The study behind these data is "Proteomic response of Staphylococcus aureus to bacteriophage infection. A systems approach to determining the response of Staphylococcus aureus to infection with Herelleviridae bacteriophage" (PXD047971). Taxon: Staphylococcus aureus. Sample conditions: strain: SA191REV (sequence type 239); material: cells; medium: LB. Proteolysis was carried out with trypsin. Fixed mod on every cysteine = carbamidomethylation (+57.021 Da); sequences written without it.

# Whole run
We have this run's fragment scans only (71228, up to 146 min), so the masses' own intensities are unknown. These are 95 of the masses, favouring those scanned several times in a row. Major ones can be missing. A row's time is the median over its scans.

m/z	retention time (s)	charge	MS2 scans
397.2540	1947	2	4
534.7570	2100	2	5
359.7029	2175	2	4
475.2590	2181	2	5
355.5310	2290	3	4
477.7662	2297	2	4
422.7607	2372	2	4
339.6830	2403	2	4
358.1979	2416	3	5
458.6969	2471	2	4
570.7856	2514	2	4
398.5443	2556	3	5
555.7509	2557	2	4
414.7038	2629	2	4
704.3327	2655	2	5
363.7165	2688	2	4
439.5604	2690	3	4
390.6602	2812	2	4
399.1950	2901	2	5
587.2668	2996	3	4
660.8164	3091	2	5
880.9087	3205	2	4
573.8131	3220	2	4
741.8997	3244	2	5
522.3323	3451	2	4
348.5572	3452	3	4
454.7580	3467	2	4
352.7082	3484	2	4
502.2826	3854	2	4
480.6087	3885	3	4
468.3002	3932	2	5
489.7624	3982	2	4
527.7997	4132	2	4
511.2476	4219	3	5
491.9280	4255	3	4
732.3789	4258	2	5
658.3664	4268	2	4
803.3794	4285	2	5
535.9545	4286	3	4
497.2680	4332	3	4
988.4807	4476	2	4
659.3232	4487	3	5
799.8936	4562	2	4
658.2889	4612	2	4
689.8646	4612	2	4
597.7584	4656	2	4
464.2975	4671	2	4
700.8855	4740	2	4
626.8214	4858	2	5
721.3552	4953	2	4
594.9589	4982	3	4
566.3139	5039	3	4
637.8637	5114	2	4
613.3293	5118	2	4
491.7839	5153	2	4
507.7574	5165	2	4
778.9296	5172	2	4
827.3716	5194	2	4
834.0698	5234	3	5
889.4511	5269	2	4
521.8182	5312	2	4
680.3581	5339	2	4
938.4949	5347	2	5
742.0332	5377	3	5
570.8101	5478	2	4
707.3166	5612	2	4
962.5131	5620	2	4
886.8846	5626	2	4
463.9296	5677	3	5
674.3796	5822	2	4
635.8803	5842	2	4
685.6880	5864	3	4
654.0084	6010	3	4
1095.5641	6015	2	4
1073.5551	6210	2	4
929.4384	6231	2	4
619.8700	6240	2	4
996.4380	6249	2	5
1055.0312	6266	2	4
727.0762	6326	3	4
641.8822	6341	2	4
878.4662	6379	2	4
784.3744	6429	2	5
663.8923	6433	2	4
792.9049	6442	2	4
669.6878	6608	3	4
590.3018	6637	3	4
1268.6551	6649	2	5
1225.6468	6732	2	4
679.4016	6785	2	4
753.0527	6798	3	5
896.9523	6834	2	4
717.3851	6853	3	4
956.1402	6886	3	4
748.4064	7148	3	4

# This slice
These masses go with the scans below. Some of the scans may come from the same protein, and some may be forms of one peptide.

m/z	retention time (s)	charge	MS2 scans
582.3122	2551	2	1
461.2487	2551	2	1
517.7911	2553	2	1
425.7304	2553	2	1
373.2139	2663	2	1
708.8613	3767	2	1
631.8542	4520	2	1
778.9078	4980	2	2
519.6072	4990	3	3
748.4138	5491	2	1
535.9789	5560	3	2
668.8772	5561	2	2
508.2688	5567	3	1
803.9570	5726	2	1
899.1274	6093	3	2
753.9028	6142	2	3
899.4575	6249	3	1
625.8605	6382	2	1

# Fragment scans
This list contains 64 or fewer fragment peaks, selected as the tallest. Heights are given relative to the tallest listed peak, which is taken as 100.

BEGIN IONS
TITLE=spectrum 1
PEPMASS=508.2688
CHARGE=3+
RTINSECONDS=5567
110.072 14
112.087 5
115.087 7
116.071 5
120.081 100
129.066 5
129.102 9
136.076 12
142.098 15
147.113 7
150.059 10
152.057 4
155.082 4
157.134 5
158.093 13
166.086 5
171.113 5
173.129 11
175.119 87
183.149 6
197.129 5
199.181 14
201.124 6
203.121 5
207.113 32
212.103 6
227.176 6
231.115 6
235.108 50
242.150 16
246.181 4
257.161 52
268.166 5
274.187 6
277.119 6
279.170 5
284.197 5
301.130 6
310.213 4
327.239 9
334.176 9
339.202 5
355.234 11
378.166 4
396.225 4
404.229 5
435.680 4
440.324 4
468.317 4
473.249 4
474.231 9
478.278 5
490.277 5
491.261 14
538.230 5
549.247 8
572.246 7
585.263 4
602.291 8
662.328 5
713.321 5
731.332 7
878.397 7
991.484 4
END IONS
Peptide call: ILGAILFEQTM(ox)DR
Probability: 98%
Assigned peaks:
m/z 112.087: immonium R-NH3
m/z 120.081: immonium F
m/z 158.093: y1-NH3
m/z 175.119: y1
m/z 199.181: a2
m/z 227.176: b2
m/z 242.150: internal-LGA
m/z 284.197: b3
m/z 327.239: a4
m/z 355.234: b4
m/z 440.324: a5
m/z 468.317: b5
m/z 474.231: y4-CH4SO
m/z 538.230: y4
m/z 602.291: y5-CH4SO
m/z 731.332: y6-CH4SO
m/z 878.397: y7-CH4SO
m/z 991.484: y8-CH4SO

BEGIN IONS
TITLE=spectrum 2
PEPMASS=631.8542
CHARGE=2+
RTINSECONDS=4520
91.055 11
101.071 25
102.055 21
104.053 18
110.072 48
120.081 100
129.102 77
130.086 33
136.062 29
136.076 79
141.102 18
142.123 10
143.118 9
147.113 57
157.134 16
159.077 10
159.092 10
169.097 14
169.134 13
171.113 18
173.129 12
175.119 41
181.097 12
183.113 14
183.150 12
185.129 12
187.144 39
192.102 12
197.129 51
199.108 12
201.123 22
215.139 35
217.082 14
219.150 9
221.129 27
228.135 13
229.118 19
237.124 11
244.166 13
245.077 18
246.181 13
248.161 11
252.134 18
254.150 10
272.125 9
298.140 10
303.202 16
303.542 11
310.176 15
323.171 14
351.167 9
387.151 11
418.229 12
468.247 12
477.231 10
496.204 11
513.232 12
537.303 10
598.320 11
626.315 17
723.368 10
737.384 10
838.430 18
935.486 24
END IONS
Peptide call: LTIPTEANLYK
Probability: 99%
Assigned peaks:
m/z 102.055: immonium E
m/z 129.102: y1-H2O
m/z 130.086: y1-NH3
m/z 136.076: immonium Y
m/z 147.113: y1
m/z 187.144: a2
m/z 197.129: b2-H2O
m/z 215.139: b2
m/z 310.176: y2
m/z 468.247: y8^2
m/z 513.232: internal-PTEAN
m/z 537.303: y4
m/z 626.315: internal-PTEANL
m/z 737.384: y6
m/z 838.430: y7
m/z 935.486: y8

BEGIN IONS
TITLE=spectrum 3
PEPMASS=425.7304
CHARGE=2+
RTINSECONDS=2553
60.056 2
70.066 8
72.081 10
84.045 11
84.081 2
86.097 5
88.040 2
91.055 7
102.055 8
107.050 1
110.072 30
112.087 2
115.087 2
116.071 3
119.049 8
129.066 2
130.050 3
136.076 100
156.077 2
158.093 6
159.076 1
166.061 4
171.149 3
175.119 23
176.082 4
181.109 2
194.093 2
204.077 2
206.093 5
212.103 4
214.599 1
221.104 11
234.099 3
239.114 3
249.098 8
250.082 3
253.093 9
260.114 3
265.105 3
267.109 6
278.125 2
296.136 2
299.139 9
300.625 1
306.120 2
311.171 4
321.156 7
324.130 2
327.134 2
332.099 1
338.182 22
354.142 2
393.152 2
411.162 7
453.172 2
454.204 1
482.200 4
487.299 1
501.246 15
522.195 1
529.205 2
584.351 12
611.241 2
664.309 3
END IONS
Peptide call: EHPNVVR
Probability: 85%
Other contenders: something else, probability 15%
Assigned peaks:
m/z 70.066: immonium P
m/z 72.081: immonium V
m/z 84.045: immonium E-H2O
m/z 102.055: a1
m/z 110.072: immonium H
m/z 112.087: immonium R-NH3
m/z 158.093: y1-NH3
m/z 175.119: y1
m/z 239.114: a2
m/z 249.098: b2-H2O
m/z 267.109: b2
m/z 311.171: internal-PNV
m/z 487.299: y4
m/z 584.351: y5

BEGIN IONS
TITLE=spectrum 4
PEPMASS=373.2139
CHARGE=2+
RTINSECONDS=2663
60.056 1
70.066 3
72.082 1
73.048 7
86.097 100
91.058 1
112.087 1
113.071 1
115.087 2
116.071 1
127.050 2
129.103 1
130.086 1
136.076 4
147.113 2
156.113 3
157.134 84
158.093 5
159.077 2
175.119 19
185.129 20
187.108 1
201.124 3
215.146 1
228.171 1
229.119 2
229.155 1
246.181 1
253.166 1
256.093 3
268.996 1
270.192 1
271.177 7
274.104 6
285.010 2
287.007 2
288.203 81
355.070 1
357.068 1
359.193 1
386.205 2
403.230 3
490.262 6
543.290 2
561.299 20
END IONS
Peptide call: ALASDLR
Probability: 85%
Other contenders: something else, probability 15%
Assigned peaks:
m/z 86.097: immonium L/I
m/z 112.087: immonium R-NH3
m/z 157.134: a2
m/z 158.093: y1-NH3
m/z 159.077: internal-AS
m/z 175.119: y1
m/z 185.129: b2
m/z 201.124: internal-DL-CO
m/z 228.171: a3
m/z 229.119: internal-DL
m/z 256.093: internal-ASD-H2O
m/z 270.192: y2-H2O
m/z 271.177: y2-NH3
m/z 274.104: internal-ASD
m/z 288.203: y2
m/z 386.205: y3-NH3
m/z 403.230: y3
m/z 490.262: y4
m/z 543.290: y5-H2O
m/z 561.299: y5

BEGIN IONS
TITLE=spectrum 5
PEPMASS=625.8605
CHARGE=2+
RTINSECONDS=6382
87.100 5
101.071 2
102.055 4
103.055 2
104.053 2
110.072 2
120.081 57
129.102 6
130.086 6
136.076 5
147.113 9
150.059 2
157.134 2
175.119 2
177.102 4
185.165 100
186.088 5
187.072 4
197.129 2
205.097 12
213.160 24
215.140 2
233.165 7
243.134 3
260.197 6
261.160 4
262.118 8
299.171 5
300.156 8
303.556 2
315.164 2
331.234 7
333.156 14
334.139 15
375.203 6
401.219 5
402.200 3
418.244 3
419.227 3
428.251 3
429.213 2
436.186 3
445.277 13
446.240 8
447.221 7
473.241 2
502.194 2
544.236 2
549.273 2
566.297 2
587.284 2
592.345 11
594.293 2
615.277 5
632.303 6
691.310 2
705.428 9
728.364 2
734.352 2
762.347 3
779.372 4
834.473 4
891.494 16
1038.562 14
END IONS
Peptide call: VIFGELFNAIK
Probability: 99%
Assigned peaks:
m/z 102.055: immonium E
m/z 120.081: immonium F
m/z 129.102: y1-H2O
m/z 130.086: y1-NH3
m/z 147.113: y1
m/z 177.102: internal-FG-CO
m/z 185.165: a2
m/z 186.088: internal-NA
m/z 187.072: internal-GE
m/z 205.097: internal-FG
m/z 213.160: b2
m/z 215.140: internal-EL-CO
m/z 233.165: internal-IF-CO
m/z 243.134: internal-EL
m/z 260.197: y2
m/z 261.160: internal-IF
m/z 262.118: internal-FN
m/z 299.171: internal-NAI
m/z 300.156: internal-GEL
m/z 331.234: y3
m/z 333.156: internal-FNA
m/z 334.139: internal-FGE
m/z 375.203: internal-LFN
m/z 428.251: y4-NH3
m/z 445.277: y4
m/z 446.240: internal-LFNA
m/z 447.221: internal-IFGE
m/z 592.345: y5
m/z 705.428: y6
m/z 834.473: y7
m/z 891.494: y8
m/z 1038.562: y9

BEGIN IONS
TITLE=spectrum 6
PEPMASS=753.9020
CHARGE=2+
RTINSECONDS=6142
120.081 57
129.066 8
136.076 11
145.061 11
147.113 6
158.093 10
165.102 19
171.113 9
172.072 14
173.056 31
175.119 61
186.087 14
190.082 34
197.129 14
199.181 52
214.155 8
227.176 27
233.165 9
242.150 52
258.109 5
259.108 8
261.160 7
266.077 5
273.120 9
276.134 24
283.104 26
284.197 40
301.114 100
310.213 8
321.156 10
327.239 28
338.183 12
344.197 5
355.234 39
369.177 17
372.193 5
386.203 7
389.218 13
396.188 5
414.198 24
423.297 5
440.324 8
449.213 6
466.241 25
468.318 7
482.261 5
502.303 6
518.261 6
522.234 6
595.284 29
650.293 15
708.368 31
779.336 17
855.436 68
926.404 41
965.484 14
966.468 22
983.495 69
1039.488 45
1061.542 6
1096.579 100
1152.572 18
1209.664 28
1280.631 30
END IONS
Compared with scan 1, this peptide measures about 16.00 Da lighter. The peaks in common include that scan's b2, b3, b4, b5 and y1. Shifted by that mass: scan 1's y4 to 522.234.
Peptide call: ILGAILFEQTMDR
Probability: 99%
Assigned peaks:
m/z 120.081: immonium F
m/z 158.093: y1-NH3
m/z 175.119: y1
m/z 199.181: a2
m/z 227.176: b2
m/z 242.150: internal-LGA
m/z 273.120: y2-NH3
m/z 284.197: b3
m/z 327.239: a4
m/z 355.234: b4
m/z 440.324: a5
m/z 468.318: b5
m/z 518.261: internal-LFEQ
m/z 522.234: y4
m/z 650.293: y5
m/z 779.336: y6
m/z 926.404: y7
m/z 1039.488: y8
m/z 1152.572: y9
m/z 1280.631: y11

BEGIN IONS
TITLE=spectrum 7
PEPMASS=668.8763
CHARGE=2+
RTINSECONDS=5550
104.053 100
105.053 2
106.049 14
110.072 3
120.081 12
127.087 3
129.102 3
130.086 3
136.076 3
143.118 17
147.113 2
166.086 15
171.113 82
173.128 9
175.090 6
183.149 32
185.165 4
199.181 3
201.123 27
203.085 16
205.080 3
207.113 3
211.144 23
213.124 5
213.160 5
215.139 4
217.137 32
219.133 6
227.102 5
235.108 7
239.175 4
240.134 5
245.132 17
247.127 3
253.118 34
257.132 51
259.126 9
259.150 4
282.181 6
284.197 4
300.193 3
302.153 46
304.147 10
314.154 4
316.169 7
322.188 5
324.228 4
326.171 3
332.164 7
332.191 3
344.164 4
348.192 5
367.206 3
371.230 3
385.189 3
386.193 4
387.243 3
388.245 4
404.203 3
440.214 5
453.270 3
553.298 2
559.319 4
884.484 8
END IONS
Peptide call: PIIEPEVNINAK
Probability: 55%
Other contenders: something else, probability 45%
Assigned peaks:
m/z 129.102: y1-H2O
m/z 130.086: y1-NH3
m/z 147.113: y1
m/z 183.149: a2
m/z 201.123: y2-NH3
m/z 211.144: b2
m/z 324.228: b3
m/z 332.191: y3
m/z 453.270: b4
m/z 559.319: y5
m/z 884.484: y8

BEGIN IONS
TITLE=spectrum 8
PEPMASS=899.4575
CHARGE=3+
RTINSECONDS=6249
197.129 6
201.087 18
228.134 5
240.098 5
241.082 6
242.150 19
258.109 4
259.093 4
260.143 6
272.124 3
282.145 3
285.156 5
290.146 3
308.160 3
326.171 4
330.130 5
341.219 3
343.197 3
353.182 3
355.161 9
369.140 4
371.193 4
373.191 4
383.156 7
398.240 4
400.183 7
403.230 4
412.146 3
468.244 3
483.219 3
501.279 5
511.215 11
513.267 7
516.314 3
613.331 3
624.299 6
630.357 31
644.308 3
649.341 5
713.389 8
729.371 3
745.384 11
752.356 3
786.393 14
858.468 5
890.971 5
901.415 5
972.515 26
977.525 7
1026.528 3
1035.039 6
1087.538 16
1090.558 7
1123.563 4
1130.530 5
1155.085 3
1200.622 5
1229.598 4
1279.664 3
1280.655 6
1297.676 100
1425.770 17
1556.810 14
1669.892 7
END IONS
Peptide call: GLAEEQN(deam)GVQLMKPIDNLDNLLDR
Probability: 98%
Assigned peaks:
m/z 201.087: internal-AE
m/z 228.134: internal-VQ
m/z 240.098: internal-EQ-H2O
m/z 241.082: internal-EE-H2O
m/z 242.150: b3
m/z 258.109: internal-EQ
m/z 259.093: internal-EE
m/z 260.143: internal-MK
m/z 272.124: internal-N(deam)GV
m/z 285.156: internal-GVQ
m/z 290.146: y2
m/z 326.171: internal-PID
m/z 330.130: internal-AEE
m/z 341.219: internal-VQL
m/z 343.197: a4
m/z 353.182: b4-H2O
m/z 371.193: b4
m/z 373.191: y6^2
m/z 398.240: internal-GVQL
m/z 400.183: internal-QN(deam)GV
m/z 403.230: y3
m/z 516.314: y4
m/z 613.331: y5-NH3
m/z 630.357: y5
m/z 649.341: y11^2
m/z 713.389: y12^2
m/z 745.384: y6
m/z 858.468: y7
m/z 890.971: y15-NH3^2
m/z 972.515: y8
m/z 977.525: y17^2
m/z 1026.528: y18-NH3^2
m/z 1035.039: y18^2
m/z 1087.538: y9
m/z 1090.558: y19-NH3^2
m/z 1155.085: y20-NH3^2
m/z 1200.622: y10
m/z 1279.664: y11-H2O
m/z 1280.655: y11-NH3
m/z 1297.676: y11
m/z 1425.770: y12
m/z 1556.810: y13
m/z 1669.892: y14

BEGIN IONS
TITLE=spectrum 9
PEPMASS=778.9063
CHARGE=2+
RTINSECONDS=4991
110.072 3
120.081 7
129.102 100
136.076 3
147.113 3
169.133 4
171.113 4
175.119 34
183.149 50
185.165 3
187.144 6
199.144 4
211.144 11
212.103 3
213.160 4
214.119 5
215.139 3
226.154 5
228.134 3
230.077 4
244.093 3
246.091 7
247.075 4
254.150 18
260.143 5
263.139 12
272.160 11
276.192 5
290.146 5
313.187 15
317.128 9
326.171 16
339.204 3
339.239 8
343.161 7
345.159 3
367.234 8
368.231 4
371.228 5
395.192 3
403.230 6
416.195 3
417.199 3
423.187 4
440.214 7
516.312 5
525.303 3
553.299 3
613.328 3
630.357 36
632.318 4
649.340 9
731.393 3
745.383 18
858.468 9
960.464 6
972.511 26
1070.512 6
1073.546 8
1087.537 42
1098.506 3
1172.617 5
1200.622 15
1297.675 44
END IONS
Relative to scan 8, this peptide measures about 1139.55 Da lighter. Recurring here: scan 8's y5, y6, y7, y8, y9, y10, y11 and y11^2.
Peptide call: MKPIDNLDNLLDR
Probability: 99%
Assigned peaks:
m/z 175.119: y1
m/z 260.143: b2
m/z 290.146: y2
m/z 326.171: internal-PID
m/z 339.239: internal-KPI
m/z 343.161: internal-IDN
m/z 403.230: y3
m/z 440.214: internal-PIDN
m/z 516.312: y4
m/z 553.299: internal-PIDNL
m/z 613.328: y5-NH3
m/z 630.357: y5
m/z 649.340: y11^2
m/z 745.383: y6
m/z 858.468: y7
m/z 972.511: y8
m/z 1070.512: y9-NH3
m/z 1087.537: y9
m/z 1200.622: y10
m/z 1297.675: y11

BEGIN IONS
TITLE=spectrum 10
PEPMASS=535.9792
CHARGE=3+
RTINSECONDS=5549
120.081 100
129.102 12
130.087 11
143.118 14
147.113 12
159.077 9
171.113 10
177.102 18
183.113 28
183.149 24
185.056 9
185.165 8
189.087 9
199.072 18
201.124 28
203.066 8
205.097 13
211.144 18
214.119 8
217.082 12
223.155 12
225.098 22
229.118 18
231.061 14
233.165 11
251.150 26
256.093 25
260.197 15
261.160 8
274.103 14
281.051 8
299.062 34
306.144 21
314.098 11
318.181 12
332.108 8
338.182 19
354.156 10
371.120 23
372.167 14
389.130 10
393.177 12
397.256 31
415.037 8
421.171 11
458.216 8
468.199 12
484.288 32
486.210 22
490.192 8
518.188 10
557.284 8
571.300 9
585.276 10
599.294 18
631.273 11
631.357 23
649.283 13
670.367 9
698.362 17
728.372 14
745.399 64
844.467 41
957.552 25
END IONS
Peptide call: GLVPIIEPEVNINAK
Probability: 60%
Other contenders: something else, probability 40%
Assigned peaks:
m/z 129.102: y1-H2O
m/z 130.087: y1-NH3
m/z 143.118: a2
m/z 147.113: y1
m/z 171.113: b2
m/z 201.124: y2-NH3
Another precursor seems to contribute: LDDTGFLVNFSHLK (3+, m/z 535.95): b2 229.118, y2 260.197, y3 397.256, y4 484.288, y5 631.357, b6 649.283, y6 745.399, y7 844.467, y8 957.552

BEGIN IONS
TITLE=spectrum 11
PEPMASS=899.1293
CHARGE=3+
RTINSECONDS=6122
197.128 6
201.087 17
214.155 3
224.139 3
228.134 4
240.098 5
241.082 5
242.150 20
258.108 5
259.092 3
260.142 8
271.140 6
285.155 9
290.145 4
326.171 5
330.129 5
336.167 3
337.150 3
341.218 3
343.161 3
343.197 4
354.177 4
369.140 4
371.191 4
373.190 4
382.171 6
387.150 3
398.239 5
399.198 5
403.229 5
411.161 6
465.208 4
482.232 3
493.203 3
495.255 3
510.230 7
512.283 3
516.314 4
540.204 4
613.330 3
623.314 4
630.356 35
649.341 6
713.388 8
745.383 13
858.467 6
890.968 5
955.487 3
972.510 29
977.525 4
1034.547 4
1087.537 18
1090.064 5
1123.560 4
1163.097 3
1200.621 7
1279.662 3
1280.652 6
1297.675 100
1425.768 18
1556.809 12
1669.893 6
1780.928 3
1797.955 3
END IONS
Compared with scan 8, the neutral mass is about 0.98 Da lighter. Shared peaks include scan 8's y10, y11, y11^2, y12, y12^2, y13, y14 and y17^2. Moved by the same mass, divided by the ion's charge: scan 8's y18^2 to 1034.547.
Peptide call: GLAEEQNGVQLMKPIDNLDNLLDR
Probability: 99%
Assigned peaks:
m/z 201.087: internal-AE
m/z 214.155: a3
m/z 224.139: b3-H2O
m/z 228.134: internal-VQ
m/z 240.098: internal-EQ-H2O
m/z 241.082: internal-EE-H2O
m/z 242.150: b3
m/z 258.108: internal-EQ
m/z 259.092: internal-EE
m/z 260.142: internal-MK
m/z 271.140: internal-NGV
m/z 285.155: internal-GVQ
m/z 290.145: y2
m/z 326.171: internal-PID
m/z 330.129: internal-AEE
m/z 341.218: internal-VQL
m/z 343.161: internal-IDN
m/z 343.197: a4
m/z 369.140: internal-EEQ-H2O
m/z 371.191: b4
m/z 373.190: internal-QLM
m/z 387.150: internal-EEQ
m/z 398.239: internal-GVQL
m/z 399.198: internal-QNGV
m/z 403.229: y3
m/z 516.314: y4
m/z 613.330: y5-NH3
m/z 630.356: y5
m/z 649.341: y11^2
m/z 713.388: y12^2
m/z 745.383: y6
m/z 858.467: y7
m/z 890.968: y15-NH3^2
m/z 955.487: y8-NH3
m/z 972.510: y8
m/z 977.525: y17^2
m/z 1034.547: y18^2
m/z 1087.537: y9
m/z 1090.064: y19-NH3^2
m/z 1163.097: y20^2
m/z 1200.621: y10
m/z 1279.662: y11-H2O
m/z 1280.652: y11-NH3
m/z 1297.675: y11
m/z 1425.768: y12
m/z 1556.809: y13
m/z 1669.893: y14
m/z 1780.928: y15-NH3
m/z 1797.955: y15

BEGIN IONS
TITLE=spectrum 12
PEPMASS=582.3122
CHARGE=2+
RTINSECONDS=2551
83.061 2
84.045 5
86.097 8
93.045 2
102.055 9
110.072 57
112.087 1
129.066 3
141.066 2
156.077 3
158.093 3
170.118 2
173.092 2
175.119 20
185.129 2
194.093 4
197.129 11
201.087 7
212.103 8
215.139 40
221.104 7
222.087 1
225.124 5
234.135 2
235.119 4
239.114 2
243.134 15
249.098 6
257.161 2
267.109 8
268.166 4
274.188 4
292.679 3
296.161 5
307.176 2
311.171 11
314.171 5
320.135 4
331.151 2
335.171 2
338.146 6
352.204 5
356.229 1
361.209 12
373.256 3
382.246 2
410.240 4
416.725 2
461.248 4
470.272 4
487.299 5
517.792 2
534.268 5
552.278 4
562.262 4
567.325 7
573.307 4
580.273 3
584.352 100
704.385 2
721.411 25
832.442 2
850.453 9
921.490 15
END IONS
Compared with scan 3, this peptide measures about 313.16 Da heavier. Shared peaks include scan 3's y1, y4 and y5. Moved by the same mass: scan 3's b2 to 580.273 (b5 here).
Peptide call: ELAEHPNVVR
Probability: 99%
Assigned peaks:
m/z 84.045: immonium E-H2O
m/z 86.097: immonium L/I
m/z 102.055: a1
m/z 110.072: immonium H
m/z 112.087: immonium R-NH3
m/z 158.093: y1-NH3
m/z 173.092: internal-AE-CO
m/z 175.119: y1
m/z 185.129: internal-LA
m/z 201.087: internal-AE
m/z 212.103: internal-PN
m/z 215.139: a2
m/z 225.124: b2-H2O
m/z 235.119: internal-HP
m/z 239.114: internal-EH-CO
m/z 243.134: b2
m/z 249.098: internal-EH-H2O
m/z 257.161: y2-NH3
m/z 267.109: internal-EH
m/z 274.188: y2
m/z 292.679: y5^2
m/z 296.161: b3-H2O
m/z 311.171: internal-PNV
m/z 314.171: b3
m/z 320.135: internal-AEH-H2O
m/z 338.146: internal-AEH
m/z 356.229: y3-NH3
m/z 361.209: y6^2
m/z 373.256: y3
m/z 410.240: internal-PNVV
m/z 416.725: y7-H2O^2
m/z 461.248: y8^2
m/z 470.272: y4-NH3
m/z 487.299: y4
m/z 517.792: y9^2
m/z 552.278: a5
m/z 562.262: b5-H2O
m/z 567.325: y5-NH3
m/z 573.307: p-H2O^2
m/z 580.273: b5
m/z 584.352: y5
m/z 704.385: y6-NH3
m/z 721.411: y6
m/z 832.442: y7-H2O
m/z 850.453: y7
m/z 921.490: y8

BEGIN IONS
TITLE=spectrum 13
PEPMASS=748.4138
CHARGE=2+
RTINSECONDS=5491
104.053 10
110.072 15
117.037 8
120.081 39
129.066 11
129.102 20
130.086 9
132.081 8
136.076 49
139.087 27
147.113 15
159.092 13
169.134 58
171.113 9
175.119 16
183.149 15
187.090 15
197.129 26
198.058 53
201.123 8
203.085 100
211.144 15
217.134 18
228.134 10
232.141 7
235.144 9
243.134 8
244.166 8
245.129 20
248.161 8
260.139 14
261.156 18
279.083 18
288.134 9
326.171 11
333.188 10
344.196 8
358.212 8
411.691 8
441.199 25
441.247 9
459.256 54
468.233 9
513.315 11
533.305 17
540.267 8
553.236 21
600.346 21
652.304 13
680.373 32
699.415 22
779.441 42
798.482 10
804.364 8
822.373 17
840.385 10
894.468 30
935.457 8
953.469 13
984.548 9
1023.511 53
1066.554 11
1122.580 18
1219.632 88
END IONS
Peptide call: no peptide assigned

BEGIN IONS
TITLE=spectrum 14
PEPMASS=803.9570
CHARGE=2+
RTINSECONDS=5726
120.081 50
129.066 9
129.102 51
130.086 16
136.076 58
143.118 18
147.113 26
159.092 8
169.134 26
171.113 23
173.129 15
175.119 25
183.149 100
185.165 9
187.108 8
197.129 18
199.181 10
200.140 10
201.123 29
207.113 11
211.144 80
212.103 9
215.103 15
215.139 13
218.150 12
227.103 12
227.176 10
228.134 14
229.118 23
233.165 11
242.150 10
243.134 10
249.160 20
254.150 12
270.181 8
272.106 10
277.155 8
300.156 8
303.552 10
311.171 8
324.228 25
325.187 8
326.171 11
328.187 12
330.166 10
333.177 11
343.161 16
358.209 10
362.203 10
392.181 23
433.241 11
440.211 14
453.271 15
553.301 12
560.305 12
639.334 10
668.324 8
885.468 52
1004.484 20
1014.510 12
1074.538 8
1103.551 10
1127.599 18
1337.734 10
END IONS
Peptide call: GLVPIIEPEVNIN(deam)AK
Probability: 95%
Assigned peaks:
m/z 129.102: y1-H2O
m/z 130.086: y1-NH3
m/z 143.118: a2
m/z 147.113: y1
m/z 171.113: b2
m/z 200.140: y2-H2O
m/z 201.123: y2-NH3
m/z 218.150: y2
m/z 270.181: b3
m/z 300.156: internal-IN(deam)A
m/z 324.228: internal-PII
m/z 326.171: internal-PEV
m/z 333.177: y3
m/z 343.161: internal-EVN
m/z 453.271: internal-PIIE
m/z 553.301: internal-PEVNI
m/z 560.305: y5
m/z 668.324: internal-PEVNIN(deam)
m/z 885.468: y8
m/z 1014.510: y9
m/z 1127.599: y10
m/z 1337.734: y12

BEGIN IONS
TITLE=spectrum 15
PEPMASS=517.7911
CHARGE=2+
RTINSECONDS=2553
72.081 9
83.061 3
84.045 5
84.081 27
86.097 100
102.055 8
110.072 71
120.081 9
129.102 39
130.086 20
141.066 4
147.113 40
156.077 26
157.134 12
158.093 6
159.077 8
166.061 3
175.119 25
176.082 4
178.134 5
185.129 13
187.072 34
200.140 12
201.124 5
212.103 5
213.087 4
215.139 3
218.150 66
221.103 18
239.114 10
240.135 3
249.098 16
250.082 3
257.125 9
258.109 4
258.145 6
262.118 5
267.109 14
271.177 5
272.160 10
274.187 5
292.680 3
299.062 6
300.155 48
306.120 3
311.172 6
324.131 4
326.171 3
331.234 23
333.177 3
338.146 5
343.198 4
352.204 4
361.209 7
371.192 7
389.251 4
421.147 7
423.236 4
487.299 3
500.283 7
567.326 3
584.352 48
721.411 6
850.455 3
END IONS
Against scan 12, this peptide measures about 129.04 Da lighter. Recurring here: scan 12's y1, y2, y4, y5, y5^2, y6, y6^2 and y7. Shifted by that mass: that scan's b3 to 185.129 (b2 here).
Peptide call: LAEHPNVVR
Probability: 99%
Assigned peaks:
m/z 72.081: immonium V
m/z 84.045: immonium E-H2O
m/z 86.097: immonium L/I
m/z 102.055: immonium E
m/z 110.072: immonium H
m/z 157.134: a2
m/z 158.093: y1-NH3
m/z 175.119: y1
m/z 185.129: b2
m/z 274.187: y2
m/z 292.680: y5^2
m/z 311.172: internal-PNV
m/z 338.146: internal-AEH
m/z 361.209: y6^2
m/z 487.299: y4
m/z 567.326: y5-NH3
m/z 584.352: y5
m/z 721.411: y6
m/z 850.455: y7

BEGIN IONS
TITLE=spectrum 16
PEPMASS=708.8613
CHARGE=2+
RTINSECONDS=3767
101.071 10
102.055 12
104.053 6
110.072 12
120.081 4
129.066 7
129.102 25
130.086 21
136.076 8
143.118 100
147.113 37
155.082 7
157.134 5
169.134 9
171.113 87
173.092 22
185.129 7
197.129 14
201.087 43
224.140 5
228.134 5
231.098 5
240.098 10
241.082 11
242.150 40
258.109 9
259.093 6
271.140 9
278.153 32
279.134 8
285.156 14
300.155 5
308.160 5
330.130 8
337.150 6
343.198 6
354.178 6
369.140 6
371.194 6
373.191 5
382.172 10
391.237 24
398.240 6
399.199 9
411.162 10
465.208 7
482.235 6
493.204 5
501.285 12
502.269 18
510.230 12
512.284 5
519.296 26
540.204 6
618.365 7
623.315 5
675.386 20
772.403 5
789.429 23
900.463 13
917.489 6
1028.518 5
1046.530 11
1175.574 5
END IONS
Relative to scan 11, this peptide measures about 1278.66 Da lighter. Shared peaks include that scan's b3 and b4. Moved by the same mass: scan 11's y12 to 147.113 (y1 here), y13 to 278.153 (y2 here), y14 to 391.237 (y3 here), y15 to 519.296 (y4 here).
Peptide call: GLAEEQNGVQLMK
Probability: 99%
Assigned peaks:
m/z 101.071: immonium Q
m/z 102.055: immonium E
m/z 104.053: immonium M
m/z 129.102: y1-H2O
m/z 130.086: y1-NH3
m/z 143.118: a2
m/z 147.113: y1
m/z 157.134: internal-LA-CO
m/z 171.113: b2
m/z 173.092: internal-AE-CO
m/z 185.129: internal-LA
m/z 201.087: internal-AE
m/z 224.140: b3-H2O
m/z 228.134: internal-VQ
m/z 231.098: internal-EE-CO
m/z 240.098: internal-EQ-H2O
m/z 241.082: internal-EE-H2O
m/z 242.150: b3
m/z 258.109: internal-EQ
m/z 259.093: internal-EE
m/z 271.140: internal-NGV
m/z 278.153: y2
m/z 285.156: internal-GVQ
m/z 330.130: internal-AEE
m/z 343.198: a4
m/z 371.194: b4
m/z 373.191: internal-QLM
m/z 391.237: y3
m/z 398.240: internal-GVQL
m/z 399.199: internal-QNGV
m/z 501.285: y4-H2O
m/z 502.269: y4-NH3
m/z 519.296: y4
m/z 618.365: y5
m/z 675.386: y6
m/z 772.403: y7-NH3
m/z 789.429: y7
m/z 900.463: y8-NH3
m/z 917.489: y8
m/z 1028.518: y9-H2O
m/z 1046.530: y9
m/z 1175.574: y10

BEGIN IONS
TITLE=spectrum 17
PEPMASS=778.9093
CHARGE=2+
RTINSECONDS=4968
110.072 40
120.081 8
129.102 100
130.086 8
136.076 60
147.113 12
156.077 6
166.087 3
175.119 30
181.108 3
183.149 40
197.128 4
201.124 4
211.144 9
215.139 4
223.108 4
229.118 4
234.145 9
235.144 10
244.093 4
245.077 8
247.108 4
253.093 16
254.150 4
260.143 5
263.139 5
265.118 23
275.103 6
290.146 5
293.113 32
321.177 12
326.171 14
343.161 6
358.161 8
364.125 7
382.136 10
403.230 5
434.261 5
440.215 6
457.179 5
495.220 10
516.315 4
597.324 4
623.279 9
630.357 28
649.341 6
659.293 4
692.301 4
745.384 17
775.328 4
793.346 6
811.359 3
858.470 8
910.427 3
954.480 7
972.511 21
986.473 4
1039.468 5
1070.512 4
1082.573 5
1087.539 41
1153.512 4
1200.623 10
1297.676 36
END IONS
The same precursor as scan 9 and at about the same time. Shared peaks include that scan's y5, y6, y7, y8, y9, y10, y11 and y11^2.
Peptide call: MKPIDNLDNLLDR
Probability: 98%
Assigned peaks:
m/z 175.119: y1
m/z 260.143: b2
m/z 290.146: y2
m/z 326.171: internal-PID
m/z 343.161: internal-IDN
m/z 403.230: y3
m/z 440.215: internal-PIDN
m/z 516.315: y4
m/z 630.357: y5
m/z 649.341: y11^2
m/z 745.384: y6
m/z 858.470: y7
m/z 910.427: b8-NH3
m/z 972.511: y8
m/z 1070.512: y9-NH3
m/z 1087.539: y9
m/z 1200.623: y10
m/z 1297.676: y11

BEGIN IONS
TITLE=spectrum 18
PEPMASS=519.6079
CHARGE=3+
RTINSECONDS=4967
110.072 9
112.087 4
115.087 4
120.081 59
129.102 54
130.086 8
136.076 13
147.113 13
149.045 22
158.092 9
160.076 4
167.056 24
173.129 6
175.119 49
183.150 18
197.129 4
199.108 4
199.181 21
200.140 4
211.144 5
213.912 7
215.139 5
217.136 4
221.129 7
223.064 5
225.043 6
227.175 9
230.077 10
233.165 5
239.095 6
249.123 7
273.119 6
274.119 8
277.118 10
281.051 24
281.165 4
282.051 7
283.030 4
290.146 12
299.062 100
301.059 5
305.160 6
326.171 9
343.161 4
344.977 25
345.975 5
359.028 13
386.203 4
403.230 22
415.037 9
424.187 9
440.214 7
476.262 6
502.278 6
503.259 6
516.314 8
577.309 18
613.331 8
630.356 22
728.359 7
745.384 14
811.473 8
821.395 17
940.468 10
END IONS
Same neutral mass as scan 17, at another charge and at about the same time. Recurring here: that scan's y1, y2, y3, y4, y5 and y6.
Peptide call: MKPIDNLDNLLDR
Probability: 98%
Assigned peaks:
m/z 112.087: immonium R-NH3
m/z 158.092: y1-NH3
m/z 175.119: y1
m/z 273.119: y2-NH3
m/z 290.146: y2
m/z 386.203: y3-NH3
m/z 403.230: y3
m/z 516.314: y4
m/z 613.331: y5-NH3
m/z 630.356: y5
m/z 728.359: y6-NH3
m/z 745.384: y6

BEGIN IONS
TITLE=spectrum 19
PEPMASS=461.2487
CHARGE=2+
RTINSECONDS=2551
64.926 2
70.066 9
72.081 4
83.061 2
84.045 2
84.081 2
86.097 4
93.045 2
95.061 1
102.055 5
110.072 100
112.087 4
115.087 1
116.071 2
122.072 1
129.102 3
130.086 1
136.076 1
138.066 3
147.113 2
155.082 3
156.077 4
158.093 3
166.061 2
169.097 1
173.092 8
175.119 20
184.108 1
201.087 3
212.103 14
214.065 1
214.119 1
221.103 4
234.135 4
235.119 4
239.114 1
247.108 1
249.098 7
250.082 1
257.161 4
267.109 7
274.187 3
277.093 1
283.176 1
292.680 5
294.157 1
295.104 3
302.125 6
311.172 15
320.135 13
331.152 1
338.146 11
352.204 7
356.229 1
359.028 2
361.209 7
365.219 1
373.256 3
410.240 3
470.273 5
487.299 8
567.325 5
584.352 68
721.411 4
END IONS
Relative to scan 3, the neutral mass is about 71.04 Da heavier. The peaks in common include that scan's y1, y4 and y5. Shifted by that mass: that scan's b2 to 338.146 (b3 here).
Peptide call: AEHPNVVR
Probability: 99%
Assigned peaks:
m/z 70.066: immonium P
m/z 72.081: immonium V
m/z 84.045: immonium E-H2O
m/z 102.055: immonium E
m/z 110.072: immonium H
m/z 112.087: immonium R-NH3
m/z 158.093: y1-NH3
m/z 173.092: a2
m/z 175.119: y1
m/z 184.108: internal-PN-CO
m/z 201.087: b2
m/z 212.103: internal-PN
m/z 214.119: internal-NV
m/z 235.119: internal-HP
m/z 239.114: internal-EH-CO
m/z 249.098: internal-EH-H2O
m/z 257.161: y2-NH3
m/z 267.109: internal-EH
m/z 274.187: y2
m/z 292.680: y5^2
m/z 311.172: internal-PNV
m/z 320.135: b3-H2O
m/z 338.146: b3
m/z 356.229: y3-NH3
m/z 361.209: y6^2
m/z 373.256: y3
m/z 410.240: internal-PNVV
m/z 470.273: y4-NH3
m/z 487.299: y4
m/z 567.325: y5-NH3
m/z 584.352: y5
m/z 721.411: y6

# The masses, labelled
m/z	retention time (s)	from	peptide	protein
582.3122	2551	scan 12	ELAEHPNVVR	fda
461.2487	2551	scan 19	AEHPNVVR	fda
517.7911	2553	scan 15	LAEHPNVVR	fda
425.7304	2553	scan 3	EHPNVVR	fda
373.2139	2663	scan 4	ALASDLR	fda
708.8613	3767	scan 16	GLAEEQNGVQLMK	fda
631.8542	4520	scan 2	LTIPTEANLYK	a variant or close relative of fda
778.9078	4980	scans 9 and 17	MKPIDNLDNLLDR	a variant or close relative of fda
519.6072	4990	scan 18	MKPIDNLDNLLDR	a variant or close relative of fda
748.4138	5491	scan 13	unknown	-
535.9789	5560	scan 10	GLVPIIEPEVNINAK (uncertain)	fda, if the peptide is right
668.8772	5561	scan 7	PIIEPEVNINAK (uncertain)	fda, if the peptide is right
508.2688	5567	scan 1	ILGAILFEQTM(ox)DR	fda
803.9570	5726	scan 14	GLVPIIEPEVNIN(deam)AK	fda
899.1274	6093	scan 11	GLAEEQNGVQLMKPIDNLDNLLDR	a variant or close relative of fda
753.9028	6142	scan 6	ILGAILFEQTMDR	fda
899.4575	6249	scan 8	GLAEEQN(deam)GVQLMKPIDNLDNLLDR	a variant or close relative of fda
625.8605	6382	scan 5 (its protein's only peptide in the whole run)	VIFGELFNAIK	CPBP family intramembrane metalloprotease (A0A6B0BCW2) (rests on one peptide)

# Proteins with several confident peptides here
- Scans 1, 2, 3, 4, 6, 8, 9, 11, 12, 14, 15, 16, 17, 18 and 19: 11 peptides of Fructose-bisphosphate aldolase class 1 (fda, P67472) or of its close relatives. Scans 7 and 10 may belong here too.